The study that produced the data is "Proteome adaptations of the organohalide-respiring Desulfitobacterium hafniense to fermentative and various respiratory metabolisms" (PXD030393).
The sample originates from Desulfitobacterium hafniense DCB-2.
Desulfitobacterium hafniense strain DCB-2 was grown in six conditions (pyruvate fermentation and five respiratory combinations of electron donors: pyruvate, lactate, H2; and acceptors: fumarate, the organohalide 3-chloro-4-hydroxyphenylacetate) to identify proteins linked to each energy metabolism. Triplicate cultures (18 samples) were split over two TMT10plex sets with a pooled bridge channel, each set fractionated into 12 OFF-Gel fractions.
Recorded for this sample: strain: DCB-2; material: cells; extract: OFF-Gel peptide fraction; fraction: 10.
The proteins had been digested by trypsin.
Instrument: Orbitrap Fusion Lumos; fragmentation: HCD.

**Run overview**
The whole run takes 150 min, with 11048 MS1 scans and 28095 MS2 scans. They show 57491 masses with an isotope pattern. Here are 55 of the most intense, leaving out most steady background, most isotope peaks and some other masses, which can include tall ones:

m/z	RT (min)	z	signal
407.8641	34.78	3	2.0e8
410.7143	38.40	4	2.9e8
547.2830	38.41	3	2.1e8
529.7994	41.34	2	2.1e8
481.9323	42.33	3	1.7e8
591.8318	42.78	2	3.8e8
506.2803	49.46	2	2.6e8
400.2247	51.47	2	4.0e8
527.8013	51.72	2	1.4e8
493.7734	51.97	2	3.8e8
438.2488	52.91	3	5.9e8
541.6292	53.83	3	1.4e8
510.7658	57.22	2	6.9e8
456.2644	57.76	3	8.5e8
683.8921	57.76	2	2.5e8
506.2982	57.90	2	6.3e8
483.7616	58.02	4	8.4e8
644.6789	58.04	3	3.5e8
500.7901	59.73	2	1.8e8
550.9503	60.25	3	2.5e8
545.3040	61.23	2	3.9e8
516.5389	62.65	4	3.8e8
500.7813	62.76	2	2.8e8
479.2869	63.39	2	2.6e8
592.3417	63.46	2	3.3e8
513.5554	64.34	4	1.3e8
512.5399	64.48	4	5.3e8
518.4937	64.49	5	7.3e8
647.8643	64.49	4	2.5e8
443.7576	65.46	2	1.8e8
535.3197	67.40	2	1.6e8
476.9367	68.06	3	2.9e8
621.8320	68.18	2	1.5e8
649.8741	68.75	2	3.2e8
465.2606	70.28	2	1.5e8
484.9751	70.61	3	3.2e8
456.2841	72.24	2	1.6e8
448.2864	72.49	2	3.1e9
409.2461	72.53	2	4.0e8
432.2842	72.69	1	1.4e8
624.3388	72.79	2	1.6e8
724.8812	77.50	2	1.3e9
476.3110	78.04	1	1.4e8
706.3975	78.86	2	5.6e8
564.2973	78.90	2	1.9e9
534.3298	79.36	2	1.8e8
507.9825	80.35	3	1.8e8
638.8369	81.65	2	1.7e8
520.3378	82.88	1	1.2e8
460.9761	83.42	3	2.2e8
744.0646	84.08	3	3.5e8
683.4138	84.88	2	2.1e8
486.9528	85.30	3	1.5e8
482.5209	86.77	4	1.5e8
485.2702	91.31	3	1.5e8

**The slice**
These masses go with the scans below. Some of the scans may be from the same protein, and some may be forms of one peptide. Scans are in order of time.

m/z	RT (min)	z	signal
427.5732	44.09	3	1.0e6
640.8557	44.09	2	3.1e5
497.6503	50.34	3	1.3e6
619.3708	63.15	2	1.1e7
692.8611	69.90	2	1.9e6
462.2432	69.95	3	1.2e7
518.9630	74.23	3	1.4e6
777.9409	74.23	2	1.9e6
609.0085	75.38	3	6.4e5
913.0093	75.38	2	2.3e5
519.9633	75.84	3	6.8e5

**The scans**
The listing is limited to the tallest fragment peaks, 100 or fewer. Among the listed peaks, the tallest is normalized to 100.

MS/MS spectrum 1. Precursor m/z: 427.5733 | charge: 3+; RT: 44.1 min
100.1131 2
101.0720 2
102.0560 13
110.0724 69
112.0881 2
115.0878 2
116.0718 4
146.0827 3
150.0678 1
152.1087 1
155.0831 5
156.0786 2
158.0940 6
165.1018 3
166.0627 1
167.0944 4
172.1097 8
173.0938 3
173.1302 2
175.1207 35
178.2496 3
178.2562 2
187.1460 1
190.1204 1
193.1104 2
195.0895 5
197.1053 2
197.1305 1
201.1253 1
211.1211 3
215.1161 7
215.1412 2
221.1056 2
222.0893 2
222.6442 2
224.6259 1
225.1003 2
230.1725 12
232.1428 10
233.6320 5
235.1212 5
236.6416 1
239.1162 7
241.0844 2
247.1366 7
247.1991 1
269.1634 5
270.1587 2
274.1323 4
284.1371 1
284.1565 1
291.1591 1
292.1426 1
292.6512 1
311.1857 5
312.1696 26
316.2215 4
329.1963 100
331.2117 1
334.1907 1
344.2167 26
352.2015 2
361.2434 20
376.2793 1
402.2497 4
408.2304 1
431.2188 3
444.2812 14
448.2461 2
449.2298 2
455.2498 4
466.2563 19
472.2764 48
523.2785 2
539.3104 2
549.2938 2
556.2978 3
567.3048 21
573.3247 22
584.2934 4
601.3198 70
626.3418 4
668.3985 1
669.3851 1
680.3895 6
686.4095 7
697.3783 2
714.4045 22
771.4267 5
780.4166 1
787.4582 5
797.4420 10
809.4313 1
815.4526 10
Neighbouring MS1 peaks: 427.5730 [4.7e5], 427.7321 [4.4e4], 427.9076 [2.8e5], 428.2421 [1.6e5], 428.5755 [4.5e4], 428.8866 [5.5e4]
Putative peptide: (tmt)-NQELTHPGR
Confidence in the match: near certain
Source protein: Phenylalanine--tRNA ligase beta subunit (pheT, B8G0L9)
Fragment matches: [(101.07, "imm. Q"), (102.06, "imm. E"), (110.07, "imm. H"), (112.09, "imm. R-NH3"), (155.08, "int PG"), (158.09, "y1-NH3"), (165.10, "y3^2"), (175.12, "y1"), (187.15, "int LT-CO"), (197.13, "int LT-H2O"), (211.12, "int TH-CO"), (215.12, "y2-NH3"), (215.14, "int LT"), (221.11, "int TH-H2O"), (230.17, "tag ion"), (232.14, "y2"), (233.63, "y4^2"), (235.12, "int HP"), (239.12, "int TH"), (284.16, "y5^2"), (292.14, "int HPG"), (311.19, "y3-H2O"), (312.17, "y3-NH3"), (316.22, "a1"), (329.20, "y3"), (334.19, "int LTH-H2O"), (344.22, "b1"), (352.20, "int LTH"), (444.28, "a2"), (448.25, "y4-H2O"), (449.23, "y4-NH3"), (455.25, "b2-NH3"), (466.26, "y4"), (472.28, "b2"), (549.29, "y5-H2O"), (567.30, "y5"), (573.32, "a3"), (584.29, "b3-NH3"), (601.32, "b3"), (680.39, "y6"), (686.41, "a4"), (697.38, "b4-NH3"), (714.40, "b4"), (787.46, "a5"), (797.44, "b5-H2O"), (809.43, "y7"), (815.45, "b5")]

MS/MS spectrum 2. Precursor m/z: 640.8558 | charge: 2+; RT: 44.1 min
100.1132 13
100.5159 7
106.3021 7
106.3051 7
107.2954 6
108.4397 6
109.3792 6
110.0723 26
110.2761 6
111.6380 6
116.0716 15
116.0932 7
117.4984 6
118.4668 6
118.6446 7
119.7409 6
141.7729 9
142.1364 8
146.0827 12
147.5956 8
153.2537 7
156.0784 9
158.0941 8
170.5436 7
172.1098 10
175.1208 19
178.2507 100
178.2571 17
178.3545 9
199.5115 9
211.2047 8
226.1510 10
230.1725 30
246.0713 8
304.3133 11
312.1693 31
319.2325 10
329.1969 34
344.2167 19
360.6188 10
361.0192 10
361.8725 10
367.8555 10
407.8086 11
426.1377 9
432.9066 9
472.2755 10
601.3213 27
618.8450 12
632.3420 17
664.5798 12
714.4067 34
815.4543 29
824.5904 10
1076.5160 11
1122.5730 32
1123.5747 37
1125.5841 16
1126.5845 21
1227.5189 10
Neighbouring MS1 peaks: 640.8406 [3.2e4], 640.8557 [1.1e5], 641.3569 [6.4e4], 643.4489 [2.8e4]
Same neutral mass as scan 1, at another charge and at about the same time. Shared peaks include scan 1's b1, b2, b3, b4, b5, y1 and y3.
Putative peptide: (tmt)-NQELTHPGR
Confidence in the match: near certain
Source protein: Phenylalanine--tRNA ligase beta subunit (pheT, B8G0L9)
Fragment matches: [(110.07, "imm. H"), (158.09, "y1-NH3"), (175.12, "y1"), (230.17, "tag ion"), (312.17, "y3-NH3"), (329.20, "y3"), (344.22, "b1"), (472.28, "b2"), (601.32, "b3"), (632.34, "precursor-NH3^2"), (714.41, "b4"), (815.45, "b5")]

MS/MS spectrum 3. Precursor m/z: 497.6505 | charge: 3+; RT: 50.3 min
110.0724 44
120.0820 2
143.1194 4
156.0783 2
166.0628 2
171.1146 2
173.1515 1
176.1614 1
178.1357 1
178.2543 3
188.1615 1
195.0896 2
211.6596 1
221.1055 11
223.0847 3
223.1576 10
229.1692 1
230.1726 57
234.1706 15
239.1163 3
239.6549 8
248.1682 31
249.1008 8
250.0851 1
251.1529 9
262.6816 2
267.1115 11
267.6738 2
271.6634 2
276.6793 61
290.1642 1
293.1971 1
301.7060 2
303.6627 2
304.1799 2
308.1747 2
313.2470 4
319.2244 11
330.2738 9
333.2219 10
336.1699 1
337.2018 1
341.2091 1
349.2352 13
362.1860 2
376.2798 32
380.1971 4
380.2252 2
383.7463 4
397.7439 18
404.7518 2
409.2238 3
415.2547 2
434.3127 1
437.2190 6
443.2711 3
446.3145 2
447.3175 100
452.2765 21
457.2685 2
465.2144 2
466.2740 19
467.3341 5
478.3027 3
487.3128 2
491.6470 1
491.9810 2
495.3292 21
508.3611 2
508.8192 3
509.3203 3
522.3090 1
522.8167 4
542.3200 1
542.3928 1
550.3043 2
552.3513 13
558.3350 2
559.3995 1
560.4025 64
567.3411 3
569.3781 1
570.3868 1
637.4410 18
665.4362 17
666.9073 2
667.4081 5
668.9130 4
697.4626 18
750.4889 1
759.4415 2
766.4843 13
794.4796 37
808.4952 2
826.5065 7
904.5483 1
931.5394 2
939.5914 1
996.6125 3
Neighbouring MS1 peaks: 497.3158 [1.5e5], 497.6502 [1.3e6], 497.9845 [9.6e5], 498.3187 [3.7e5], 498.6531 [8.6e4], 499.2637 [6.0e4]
Putative peptide: (tmt)-KHGLEHLAK(tmt)
Confidence in the match: toss-up
Also possible: K(tmt)HGLEHLAK(tmt) (toss-up)
The peaks do not settle the modification site.
Source protein: Methylenetetrahydrofolate reductase (Dhaf_0077, B8FY41)
Fragment matches (first sequence): [(110.07, "imm. H"), (143.12, "int GL-CO"), (171.11, "int GL"), (195.09, "int HG"), (223.16, "int HL-CO"), (230.17, "tag ion"), (239.12, "int EH-CO"), (239.65, "b2-NH3^2"), (248.17, "b2^2"), (249.10, "int EH-H2O"), (251.15, "int HL"), (267.11, "int EH"), (267.67, "b3-H2O^2"), (276.68, "b3^2"), (308.17, "int HGL"), (330.27, "a1"), (333.22, "b4^2"), (349.24, "y4^2"), (362.19, "int LEH-H2O"), (376.28, "y1"), (380.20, "int LEH"), (397.74, "b5^2"), (404.75, "y5-H2O^2"), (437.22, "int HGLE"), (447.32, "y2"), (457.27, "b6-H2O^2"), (466.27, "b6^2"), (467.33, "a2"), (478.30, "b2-NH3"), (491.65, "precursor-H2O^3"), (491.98, "precursor-H2O^3 isotope"), (495.33, "b2"), (522.82, "b7^2"), (542.39, "y3-H2O"), (552.35, "b3"), (558.34, "b8^2"), (560.40, "y3"), (567.34, "y8^2"), (637.44, "a4"), (665.44, "b4"), (697.46, "y4"), (766.48, "a5"), (794.48, "b5"), (808.50, "y5-H2O"), (826.51, "y5"), (931.54, "b6"), (939.59, "y6"), (996.61, "y7")]

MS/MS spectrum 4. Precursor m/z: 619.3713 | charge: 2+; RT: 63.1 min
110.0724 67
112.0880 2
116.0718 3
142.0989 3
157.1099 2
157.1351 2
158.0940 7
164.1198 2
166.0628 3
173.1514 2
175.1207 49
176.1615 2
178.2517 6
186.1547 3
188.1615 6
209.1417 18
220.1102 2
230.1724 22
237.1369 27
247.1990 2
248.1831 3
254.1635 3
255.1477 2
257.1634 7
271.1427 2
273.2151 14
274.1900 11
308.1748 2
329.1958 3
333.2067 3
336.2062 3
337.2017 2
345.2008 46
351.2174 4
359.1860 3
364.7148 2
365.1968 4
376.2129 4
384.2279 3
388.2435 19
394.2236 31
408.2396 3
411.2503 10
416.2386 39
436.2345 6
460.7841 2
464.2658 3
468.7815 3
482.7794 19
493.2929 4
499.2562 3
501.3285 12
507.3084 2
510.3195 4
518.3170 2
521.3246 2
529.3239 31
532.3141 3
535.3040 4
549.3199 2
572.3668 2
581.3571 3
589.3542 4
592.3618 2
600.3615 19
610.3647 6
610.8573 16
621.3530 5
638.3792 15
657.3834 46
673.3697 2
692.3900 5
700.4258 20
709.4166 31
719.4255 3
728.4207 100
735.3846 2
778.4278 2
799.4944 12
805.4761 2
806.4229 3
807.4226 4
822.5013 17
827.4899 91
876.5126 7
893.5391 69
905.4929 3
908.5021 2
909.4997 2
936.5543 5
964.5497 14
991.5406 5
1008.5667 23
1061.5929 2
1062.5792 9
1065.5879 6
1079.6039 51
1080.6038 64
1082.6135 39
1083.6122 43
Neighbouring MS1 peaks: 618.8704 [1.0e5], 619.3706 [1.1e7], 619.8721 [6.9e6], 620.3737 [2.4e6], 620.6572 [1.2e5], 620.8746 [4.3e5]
Putative peptide: (tmt)-DAIAGAVHVR
Confidence in the match: near certain
Source protein: Phenylalanine--tRNA ligase beta subunit (pheT, B8G0L9)
Fragment matches: [(110.07, "imm. H"), (112.09, "imm. R-NH3"), (157.11, "y1-H2O"), (158.09, "y1-NH3"), (175.12, "y1"), (209.14, "int VH-CO"), (230.17, "tag ion"), (237.14, "int VH"), (257.16, "y2-NH3"), (274.19, "y2"), (308.17, "int AVH"), (336.21, "int VHV"), (345.20, "b1"), (365.20, "int GAVH"), (388.24, "a2"), (394.22, "y3-NH3"), (411.25, "y3"), (416.24, "b2"), (482.78, "b8^2"), (493.29, "y4-NH3"), (501.33, "a3"), (510.32, "y4"), (529.32, "b3"), (532.31, "b9^2"), (572.37, "a4"), (581.36, "y5"), (600.36, "b4"), (610.36, "precursor-H2O^2"), (610.86, "precursor-NH3^2"), (621.35, "y6-NH3"), (638.38, "y6"), (657.38, "b5"), (692.39, "y7-NH3"), (700.43, "a6"), (709.42, "y7"), (728.42, "b6"), (799.49, "a7"), (805.48, "y8-NH3"), (822.50, "y8"), (827.49, "b7"), (876.51, "y9-NH3"), (893.54, "y9"), (936.55, "a8"), (964.55, "b8")]

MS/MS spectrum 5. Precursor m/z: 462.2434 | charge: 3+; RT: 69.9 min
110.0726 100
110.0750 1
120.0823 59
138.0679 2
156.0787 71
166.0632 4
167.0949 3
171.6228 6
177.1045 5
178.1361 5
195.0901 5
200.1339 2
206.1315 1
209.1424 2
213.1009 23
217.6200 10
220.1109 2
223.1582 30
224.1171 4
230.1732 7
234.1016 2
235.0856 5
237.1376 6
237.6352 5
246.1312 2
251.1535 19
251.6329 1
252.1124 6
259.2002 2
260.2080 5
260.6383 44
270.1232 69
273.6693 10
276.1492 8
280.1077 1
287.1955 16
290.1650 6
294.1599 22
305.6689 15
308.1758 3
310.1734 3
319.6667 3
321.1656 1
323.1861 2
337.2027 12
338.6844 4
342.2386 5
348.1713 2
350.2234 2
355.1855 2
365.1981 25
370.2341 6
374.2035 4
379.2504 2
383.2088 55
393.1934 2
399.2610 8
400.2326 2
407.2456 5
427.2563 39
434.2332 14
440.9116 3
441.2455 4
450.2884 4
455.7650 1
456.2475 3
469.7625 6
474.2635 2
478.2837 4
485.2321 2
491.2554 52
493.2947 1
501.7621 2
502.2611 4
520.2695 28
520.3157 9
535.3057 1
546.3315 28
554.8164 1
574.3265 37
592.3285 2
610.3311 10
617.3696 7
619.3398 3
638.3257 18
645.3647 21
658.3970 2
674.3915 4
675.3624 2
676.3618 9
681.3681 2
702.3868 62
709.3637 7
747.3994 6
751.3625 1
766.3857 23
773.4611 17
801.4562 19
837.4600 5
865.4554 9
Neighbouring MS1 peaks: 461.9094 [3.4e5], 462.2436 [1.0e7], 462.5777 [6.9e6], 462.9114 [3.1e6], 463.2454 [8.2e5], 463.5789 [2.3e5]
Putative peptide: (tmt)-GM(ox)GFAGVHIGGH
Confidence in the match: near certain
Source protein: Methylenetetrahydrofolate reductase (Dhaf_0077, B8FY41)
Fragment matches: [(110.07, "imm. H"), (120.08, "imm. F"), (138.07, "y1-H2O"), (156.08, "y1"), (195.09, "y2-H2O"), (209.14, "int VH-CO"), (213.10, "y2"), (223.16, "int HI-CO"), (230.17, "tag ion"), (237.14, "int VH"), (251.15, "int HI"), (252.11, "y3-H2O"), (259.20, "a1"), (260.64, "y5^2"), (270.12, "y3"), (287.20, "b1"), (294.16, "int GVH"), (308.18, "int HIG"), (310.17, "y6^2"), (338.68, "y7^2"), (350.22, "int VHI"), (365.20, "y4-H2O"), (370.23, "b2-CH4SO"), (374.20, "y8^2"), (383.21, "y4"), (407.25, "int GVHI"), (427.26, "b3-CH4SO"), (434.23, "b2"), (440.91, "precursor-CH4SO^3"), (441.25, "precursor-CH4SO^3 isotope"), (491.26, "b3"), (501.76, "b8^2"), (520.27, "y5"), (574.33, "b4-CH4SO"), (610.33, "a4"), (619.34, "y6"), (638.33, "b4"), (645.36, "b5-CH4SO"), (676.36, "y7"), (681.37, "a5"), (702.39, "b6-CH4SO"), (709.36, "b5"), (747.40, "y8"), (766.39, "b6"), (801.46, "b7-CH4SO"), (837.46, "a7"), (865.46, "b7")]

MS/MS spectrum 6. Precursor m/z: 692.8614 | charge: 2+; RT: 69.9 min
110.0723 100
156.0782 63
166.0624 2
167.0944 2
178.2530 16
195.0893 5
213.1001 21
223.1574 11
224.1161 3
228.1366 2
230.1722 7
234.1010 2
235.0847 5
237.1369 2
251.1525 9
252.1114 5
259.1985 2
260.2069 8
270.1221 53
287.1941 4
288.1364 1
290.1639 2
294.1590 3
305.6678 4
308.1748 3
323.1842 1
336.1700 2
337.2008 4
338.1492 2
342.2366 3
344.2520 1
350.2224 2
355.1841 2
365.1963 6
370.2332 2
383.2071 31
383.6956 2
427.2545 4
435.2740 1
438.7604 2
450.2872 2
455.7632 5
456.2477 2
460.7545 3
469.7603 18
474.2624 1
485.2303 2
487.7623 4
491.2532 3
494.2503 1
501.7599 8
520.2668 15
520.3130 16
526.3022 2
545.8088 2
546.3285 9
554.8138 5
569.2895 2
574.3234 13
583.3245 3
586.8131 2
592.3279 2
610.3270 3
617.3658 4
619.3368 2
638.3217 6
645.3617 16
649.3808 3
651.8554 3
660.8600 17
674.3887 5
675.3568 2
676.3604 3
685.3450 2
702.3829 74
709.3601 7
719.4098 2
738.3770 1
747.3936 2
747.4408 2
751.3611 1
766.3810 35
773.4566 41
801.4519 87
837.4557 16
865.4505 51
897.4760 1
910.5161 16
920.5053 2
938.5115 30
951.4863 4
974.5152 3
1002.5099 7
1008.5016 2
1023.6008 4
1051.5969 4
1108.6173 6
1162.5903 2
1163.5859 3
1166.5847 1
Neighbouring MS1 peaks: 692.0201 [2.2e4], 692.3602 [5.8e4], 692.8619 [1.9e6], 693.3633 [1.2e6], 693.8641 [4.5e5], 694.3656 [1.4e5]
The same neutral mass as scan 5, in a different charge state and at about the same time. The peaks in common include that scan's y1, y2, y3, y4, y5, y6, y7 and y8.
Putative peptide: (tmt)-GM(ox)GFAGVHIGGH
Confidence in the match: near certain
Source protein: Methylenetetrahydrofolate reductase (Dhaf_0077, B8FY41)
Fragment matches: [(110.07, "imm. H"), (156.08, "y1"), (195.09, "y2-H2O"), (213.10, "y2"), (223.16, "int HI-CO"), (228.14, "int AGV"), (230.17, "tag ion"), (237.14, "int VH"), (251.15, "int HI"), (252.11, "y3-H2O"), (259.20, "a1"), (270.12, "y3"), (287.19, "b1"), (294.16, "int GVH"), (308.17, "int HIG"), (350.22, "int VHI"), (365.20, "y4-H2O"), (370.23, "b2-CH4SO"), (383.21, "y4"), (427.25, "b3-CH4SO"), (491.25, "b3"), (501.76, "b8^2"), (520.27, "y5"), (574.32, "b4-CH4SO"), (586.81, "b10^2"), (610.33, "a4"), (619.34, "y6"), (638.32, "b4"), (645.36, "b5-CH4SO"), (660.86, "precursor-CH4SO^2"), (676.36, "y7"), (702.38, "b6-CH4SO"), (709.36, "b5"), (747.39, "y8"), (766.38, "b6"), (801.45, "b7-CH4SO"), (837.46, "a7"), (865.45, "b7"), (938.51, "b8-CH4SO"), (951.49, "y10"), (974.52, "a8"), (1002.51, "b8"), (1051.60, "b9-CH4SO"), (1108.62, "b10-CH4SO")]

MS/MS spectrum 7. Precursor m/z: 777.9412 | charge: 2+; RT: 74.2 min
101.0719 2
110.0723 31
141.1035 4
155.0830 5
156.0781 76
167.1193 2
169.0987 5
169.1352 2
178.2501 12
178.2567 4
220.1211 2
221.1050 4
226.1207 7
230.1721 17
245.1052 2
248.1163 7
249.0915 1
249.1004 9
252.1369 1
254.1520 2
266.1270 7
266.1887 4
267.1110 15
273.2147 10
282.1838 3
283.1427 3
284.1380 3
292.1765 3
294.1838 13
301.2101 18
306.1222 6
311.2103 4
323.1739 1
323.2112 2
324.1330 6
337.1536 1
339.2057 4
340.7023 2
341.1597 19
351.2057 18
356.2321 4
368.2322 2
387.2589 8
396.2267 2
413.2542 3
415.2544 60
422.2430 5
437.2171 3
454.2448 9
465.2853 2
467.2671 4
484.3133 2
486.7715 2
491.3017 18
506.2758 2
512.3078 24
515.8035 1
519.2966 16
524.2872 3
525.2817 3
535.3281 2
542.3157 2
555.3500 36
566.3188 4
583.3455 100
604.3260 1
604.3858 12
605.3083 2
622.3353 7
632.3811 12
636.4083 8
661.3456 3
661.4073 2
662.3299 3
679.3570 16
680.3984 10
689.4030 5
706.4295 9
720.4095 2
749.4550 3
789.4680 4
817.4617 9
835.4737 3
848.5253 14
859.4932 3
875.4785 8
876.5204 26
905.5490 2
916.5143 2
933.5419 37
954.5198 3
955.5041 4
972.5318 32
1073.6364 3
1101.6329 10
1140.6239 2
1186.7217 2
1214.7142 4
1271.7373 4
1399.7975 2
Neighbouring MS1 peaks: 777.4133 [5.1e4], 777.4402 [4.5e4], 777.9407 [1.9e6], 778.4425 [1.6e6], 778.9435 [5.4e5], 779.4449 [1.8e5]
Putative peptide: (tmt)-ANPAPPVGPALGQH
Confidence in the match: near certain
Source protein: Large ribosomal subunit protein uL11 (rplK, B8G1V0)
Fragment matches: [(101.07, "imm. Q"), (110.07, "imm. H"), (141.10, "int PA-CO"), (155.08, "int GP"), (156.08, "y1"), (169.10, "int PA"), (226.12, "int GPA"), (230.17, "tag ion"), (254.15, "int PVG"), (266.13, "y2-H2O"), (267.11, "y2-NH3"), (273.21, "a1"), (282.18, "int PAL"), (283.14, "int NPA"), (284.14, "y2"), (294.18, "int PPV"), (301.21, "b1"), (324.13, "y3-NH3"), (339.21, "int GPAL"), (341.16, "y3"), (351.21, "int PPVG"), (387.26, "a2"), (415.25, "b2"), (422.24, "int PVGPA"), (437.22, "y4-NH3"), (454.24, "y4"), (467.27, "int PALGQ"), (484.31, "a3"), (486.77, "y10^2"), (512.31, "b3"), (519.30, "int PAPPVG"), (525.28, "y5"), (535.33, "int PVGPAL"), (555.35, "a4"), (566.32, "b4-NH3"), (583.35, "b4"), (605.31, "y6-NH3"), (622.34, "y6"), (662.33, "y7-NH3"), (679.36, "y7"), (680.40, "b5"), (848.53, "a7"), (859.49, "b7-NH3"), (875.48, "y9"), (876.52, "b7"), (905.55, "a8"), (916.51, "b8-NH3"), (933.54, "b8"), (955.50, "y10-NH3"), (972.53, "y10"), (1073.64, "a10"), (1101.63, "b10"), (1140.62, "y12"), (1186.72, "a11"), (1214.71, "b11"), (1271.74, "b12"), (1399.80, "b13")]

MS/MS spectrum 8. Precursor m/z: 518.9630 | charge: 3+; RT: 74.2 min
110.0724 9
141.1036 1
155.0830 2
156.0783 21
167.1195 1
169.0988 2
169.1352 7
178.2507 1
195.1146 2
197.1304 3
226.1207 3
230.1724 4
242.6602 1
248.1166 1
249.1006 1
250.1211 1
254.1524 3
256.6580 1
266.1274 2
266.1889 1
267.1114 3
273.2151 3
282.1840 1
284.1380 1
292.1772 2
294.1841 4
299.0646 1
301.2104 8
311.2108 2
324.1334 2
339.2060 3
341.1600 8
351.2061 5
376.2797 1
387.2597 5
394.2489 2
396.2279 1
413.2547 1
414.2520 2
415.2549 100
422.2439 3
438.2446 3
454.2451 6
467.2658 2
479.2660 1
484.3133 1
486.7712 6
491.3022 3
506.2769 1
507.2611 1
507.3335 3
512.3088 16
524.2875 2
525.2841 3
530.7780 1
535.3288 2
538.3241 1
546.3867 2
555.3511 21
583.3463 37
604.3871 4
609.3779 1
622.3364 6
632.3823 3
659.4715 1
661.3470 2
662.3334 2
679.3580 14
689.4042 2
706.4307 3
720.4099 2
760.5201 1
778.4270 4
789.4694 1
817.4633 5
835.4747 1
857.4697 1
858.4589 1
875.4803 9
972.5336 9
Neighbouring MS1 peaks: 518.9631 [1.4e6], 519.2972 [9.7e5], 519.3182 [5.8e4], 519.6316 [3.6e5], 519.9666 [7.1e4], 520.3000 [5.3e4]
The same neutral mass as scan 7, at another charge and at about the same time. Recurring here: scan 7's y3, y4, y5, y6, y7, y9, y10 and y10^2.
Putative peptide: (tmt)-ANPAPPVGPALGQH
Confidence in the match: near certain
Source protein: Large ribosomal subunit protein uL11 (rplK, B8G1V0)
Fragment matches: [(110.07, "imm. H"), (141.10, "int PA-CO"), (155.08, "int GP"), (156.08, "y1"), (167.12, "int PP-CO"), (169.10, "int PA"), (169.14, "int PV-CO"), (195.11, "int PP"), (197.13, "int PV"), (226.12, "int GPA"), (230.17, "tag ion"), (254.15, "int PVG"), (266.13, "y2-H2O"), (267.11, "y2-NH3"), (273.22, "a1"), (282.18, "int PAL"), (284.14, "y2"), (294.18, "int PPV"), (301.21, "b1"), (324.13, "y3-NH3"), (339.21, "int GPAL"), (341.16, "y3"), (351.21, "int PPVG"), (387.26, "a2"), (415.25, "b2"), (422.24, "int PVGPA"), (438.24, "y9^2"), (454.25, "y4"), (467.27, "int PALGQ"), (484.31, "a3"), (486.77, "y10^2"), (512.31, "b3"), (525.28, "y5"), (535.33, "int PVGPAL"), (555.35, "a4"), (583.35, "b4"), (622.34, "y6"), (662.33, "y7-NH3"), (679.36, "y7"), (778.43, "y8"), (858.46, "y9-NH3"), (875.48, "y9"), (972.53, "y10")]

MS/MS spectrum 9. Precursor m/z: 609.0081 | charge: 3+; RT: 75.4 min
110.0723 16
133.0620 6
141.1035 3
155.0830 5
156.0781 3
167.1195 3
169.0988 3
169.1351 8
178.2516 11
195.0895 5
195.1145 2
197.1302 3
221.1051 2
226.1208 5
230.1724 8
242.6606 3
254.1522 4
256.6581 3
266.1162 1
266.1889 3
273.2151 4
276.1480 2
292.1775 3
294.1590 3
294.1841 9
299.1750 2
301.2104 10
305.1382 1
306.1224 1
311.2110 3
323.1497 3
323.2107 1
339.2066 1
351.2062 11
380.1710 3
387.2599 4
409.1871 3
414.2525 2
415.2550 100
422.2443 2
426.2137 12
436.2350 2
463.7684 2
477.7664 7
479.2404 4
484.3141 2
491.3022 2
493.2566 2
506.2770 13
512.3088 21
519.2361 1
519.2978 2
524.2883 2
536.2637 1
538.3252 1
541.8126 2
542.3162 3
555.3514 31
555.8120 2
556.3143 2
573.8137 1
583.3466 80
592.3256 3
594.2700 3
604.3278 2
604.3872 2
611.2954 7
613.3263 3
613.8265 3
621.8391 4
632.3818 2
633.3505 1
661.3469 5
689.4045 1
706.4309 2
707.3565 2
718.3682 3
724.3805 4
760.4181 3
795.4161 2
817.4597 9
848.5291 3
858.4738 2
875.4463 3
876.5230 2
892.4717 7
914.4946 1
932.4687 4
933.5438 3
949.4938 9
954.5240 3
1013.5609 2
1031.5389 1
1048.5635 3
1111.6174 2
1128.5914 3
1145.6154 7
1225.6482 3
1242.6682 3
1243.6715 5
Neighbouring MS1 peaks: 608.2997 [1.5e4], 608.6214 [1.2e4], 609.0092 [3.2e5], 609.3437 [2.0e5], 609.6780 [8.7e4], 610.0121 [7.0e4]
Relative to scan 7, this peptide measures about 270.13 Da heavier. The peaks in common include that scan's b1, b2, b3, b4, b7 and b8. Moved by the same mass: that scan's y1 to 426.21 (y4 here), y3 to 611.30 (y6 here), y4 to 724.38 (y7 here), y5 to 795.42 (y8 here), y6 to 892.47 (y9 here).
Putative peptide: (tmt)-ANPAPPVGPALGQHGVN
Confidence in the match: near certain
Source protein: Large ribosomal subunit protein uL11 (rplK, B8G1V0)
Fragment matches: [(110.07, "imm. H"), (133.06, "y1"), (141.10, "int PA-CO"), (155.08, "int GP"), (167.12, "int PP-CO"), (169.10, "int PA"), (169.14, "int PV-CO"), (195.09, "int HG"), (195.11, "int PP"), (197.13, "int PV"), (226.12, "int GPA"), (230.17, "tag ion"), (254.15, "int PVG"), (273.22, "a1"), (294.16, "int HGV"), (294.18, "int PPV"), (299.18, "int LGQ"), (301.21, "b1"), (323.15, "int GQH"), (339.21, "int GPAL"), (351.21, "int PPVG"), (380.17, "int GQHG"), (387.26, "a2"), (409.19, "y4-NH3"), (415.26, "b2"), (422.24, "int PVGPA"), (426.21, "y4"), (436.24, "int LGQH"), (484.31, "a3"), (512.31, "b3"), (519.30, "int PAPPVG"), (555.35, "a4"), (583.35, "b4"), (594.27, "y6-NH3"), (604.33, "int PALGQH"), (611.30, "y6"), (613.33, "y13-NH3^2"), (613.83, "y13-NH3^2 isotope"), (621.84, "y13^2"), (707.36, "y7-NH3"), (724.38, "y7"), (795.42, "y8"), (848.53, "a7"), (875.45, "y9-NH3"), (876.52, "b7"), (892.47, "y9"), (932.47, "y10-NH3"), (933.54, "b8"), (949.49, "y10"), (1031.54, "y11-NH3"), (1048.56, "y11"), (1128.59, "y12-NH3"), (1145.62, "y12"), (1225.65, "y13-NH3"), (1242.67, "y13")]

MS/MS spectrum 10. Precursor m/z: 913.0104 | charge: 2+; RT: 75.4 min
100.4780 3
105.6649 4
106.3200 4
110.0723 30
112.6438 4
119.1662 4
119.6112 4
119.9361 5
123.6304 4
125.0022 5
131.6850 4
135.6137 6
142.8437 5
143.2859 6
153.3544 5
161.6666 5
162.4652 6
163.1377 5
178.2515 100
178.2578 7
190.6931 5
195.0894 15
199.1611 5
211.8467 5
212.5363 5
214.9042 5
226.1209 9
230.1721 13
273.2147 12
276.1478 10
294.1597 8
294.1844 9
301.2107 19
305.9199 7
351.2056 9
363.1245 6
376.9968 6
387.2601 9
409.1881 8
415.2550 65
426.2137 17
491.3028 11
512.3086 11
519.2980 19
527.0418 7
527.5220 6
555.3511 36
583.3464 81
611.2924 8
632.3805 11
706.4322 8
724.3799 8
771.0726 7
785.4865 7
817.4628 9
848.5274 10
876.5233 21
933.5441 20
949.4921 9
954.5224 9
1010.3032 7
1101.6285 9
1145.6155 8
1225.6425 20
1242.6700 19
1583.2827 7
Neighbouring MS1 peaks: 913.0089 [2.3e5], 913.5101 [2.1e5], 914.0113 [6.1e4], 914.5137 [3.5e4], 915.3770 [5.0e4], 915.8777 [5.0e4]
The same neutral mass as scan 9, at another charge and at about the same time. The peaks in common include that scan's b7, b8, y4, y6, y7, y10, y12 and y13.
Putative peptide: (tmt)-ANPAPPVGPALGQHGVN
Confidence in the match: near certain
Source protein: Large ribosomal subunit protein uL11 (rplK, B8G1V0)
Fragment matches: [(110.07, "imm. H"), (195.09, "int HG"), (226.12, "int GPA"), (230.17, "tag ion"), (273.21, "a1"), (294.16, "int HGV"), (294.18, "int PPV"), (301.21, "b1"), (351.21, "int PPVG"), (387.26, "a2"), (409.19, "y4-NH3"), (415.26, "b2"), (426.21, "y4"), (512.31, "b3"), (519.30, "int PAPPVG"), (555.35, "a4"), (583.35, "b4"), (611.29, "y6"), (724.38, "y7"), (848.53, "a7"), (876.52, "b7"), (933.54, "b8"), (949.49, "y10"), (1101.63, "b10"), (1145.62, "y12"), (1225.64, "y13-NH3"), (1242.67, "y13")]

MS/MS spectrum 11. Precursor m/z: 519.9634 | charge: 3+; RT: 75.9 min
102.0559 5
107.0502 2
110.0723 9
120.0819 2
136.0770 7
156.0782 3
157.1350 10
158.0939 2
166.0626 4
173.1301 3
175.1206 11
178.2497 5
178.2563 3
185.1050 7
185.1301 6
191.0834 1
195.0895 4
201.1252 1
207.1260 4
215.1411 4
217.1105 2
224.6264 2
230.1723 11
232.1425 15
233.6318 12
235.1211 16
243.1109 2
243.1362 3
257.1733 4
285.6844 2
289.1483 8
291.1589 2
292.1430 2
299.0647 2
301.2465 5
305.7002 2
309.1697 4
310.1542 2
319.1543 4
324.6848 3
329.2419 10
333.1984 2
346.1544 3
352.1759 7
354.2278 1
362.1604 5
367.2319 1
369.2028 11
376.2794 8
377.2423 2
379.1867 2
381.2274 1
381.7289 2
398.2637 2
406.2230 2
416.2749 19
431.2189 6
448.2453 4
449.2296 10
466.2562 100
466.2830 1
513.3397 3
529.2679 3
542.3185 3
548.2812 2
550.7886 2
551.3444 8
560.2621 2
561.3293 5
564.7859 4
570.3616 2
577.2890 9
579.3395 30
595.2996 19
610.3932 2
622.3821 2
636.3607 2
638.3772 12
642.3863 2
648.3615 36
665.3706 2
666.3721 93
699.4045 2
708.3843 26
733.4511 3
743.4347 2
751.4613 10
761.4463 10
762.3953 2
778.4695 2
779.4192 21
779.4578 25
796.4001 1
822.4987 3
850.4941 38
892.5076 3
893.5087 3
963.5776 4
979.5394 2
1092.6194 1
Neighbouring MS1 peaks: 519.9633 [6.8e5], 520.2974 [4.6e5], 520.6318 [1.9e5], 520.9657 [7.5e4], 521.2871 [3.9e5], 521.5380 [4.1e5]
Putative peptide: (tmt)-VSYSIALEPHGR
Confidence in the match: near certain
Source protein: Polyketide cyclase / dehydrase and lipid transport (Dhaf_2935, B8FYN5)
Fragment matches: [(102.06, "imm. E"), (110.07, "imm. H"), (136.08, "imm. Y"), (157.14, "int IA-CO"), (158.09, "y1-NH3"), (173.13, "int SI-CO"), (175.12, "y1"), (185.11, "y3^2"), (185.13, "int IA"), (195.09, "int HG"), (201.13, "int SI"), (207.13, "int PH-CO"), (215.14, "int LE-CO"), (230.17, "tag ion"), (232.14, "y2"), (233.63, "y4^2"), (235.12, "int PH"), (243.14, "int LE"), (289.15, "y5-H2O^2"), (292.14, "int PHG"), (301.25, "a1"), (329.24, "b1"), (352.18, "y3-NH3"), (369.20, "y3"), (398.26, "b2-H2O"), (416.27, "b2"), (448.25, "y4-H2O"), (449.23, "y4-NH3"), (466.26, "y4"), (551.34, "a3"), (561.33, "b3-H2O"), (577.29, "y5-H2O"), (579.34, "b3"), (595.30, "y5"), (638.38, "a4"), (648.36, "b4-H2O"), (666.37, "b4"), (708.38, "y6"), (751.46, "a5"), (761.45, "b5-H2O"), (762.40, "y7-NH3"), (779.42, "y7"), (779.46, "b5"), (822.50, "a6"), (850.49, "b6"), (892.51, "y8"), (893.51, "y8 isotope"), (963.58, "b7"), (979.54, "y9"), (1092.62, "b8")]

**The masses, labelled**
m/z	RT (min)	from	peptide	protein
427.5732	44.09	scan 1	(tmt)-NQELTHPGR	pheT
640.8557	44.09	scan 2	(tmt)-NQELTHPGR	pheT
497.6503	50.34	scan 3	(tmt)-KHGLEHLAK(tmt) (site uncertain)	Methylenetetrahydrofolate reductase (B8FY41)
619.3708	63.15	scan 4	(tmt)-DAIAGAVHVR	pheT
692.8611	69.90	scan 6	(tmt)-GM(ox)GFAGVHIGGH	Methylenetetrahydrofolate reductase (B8FY41)
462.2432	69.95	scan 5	(tmt)-GM(ox)GFAGVHIGGH	Methylenetetrahydrofolate reductase (B8FY41)
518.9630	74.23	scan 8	(tmt)-ANPAPPVGPALGQH	rplK
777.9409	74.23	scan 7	(tmt)-ANPAPPVGPALGQH	rplK
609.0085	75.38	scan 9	(tmt)-ANPAPPVGPALGQHGVN	rplK
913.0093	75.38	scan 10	(tmt)-ANPAPPVGPALGQHGVN	rplK
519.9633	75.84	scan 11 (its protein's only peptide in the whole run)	(tmt)-VSYSIALEPHGR	Polyketide cyclase / dehydrase and lipid transport (B8FYN5) (rests on one peptide)

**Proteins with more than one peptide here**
- Scans 1, 2 and 4: 2 peptides of Phenylalanine--tRNA ligase beta subunit (pheT, B8G0L9). These scans cover residues 278-287 and 645-653 of its 801 residues.
- Scans 3, 5 and 6: 2 peptides of Methylenetetrahydrofolate reductase (Dhaf_0077, B8FY41). These scans cover residues 283-294 and 395-403 of its 523 residues.
- Scans 7, 8, 9 and 10: 2 peptides of Large ribosomal subunit protein uL11 (rplK, B8G1V0). These scans cover residues 18-34 of its 142 residues.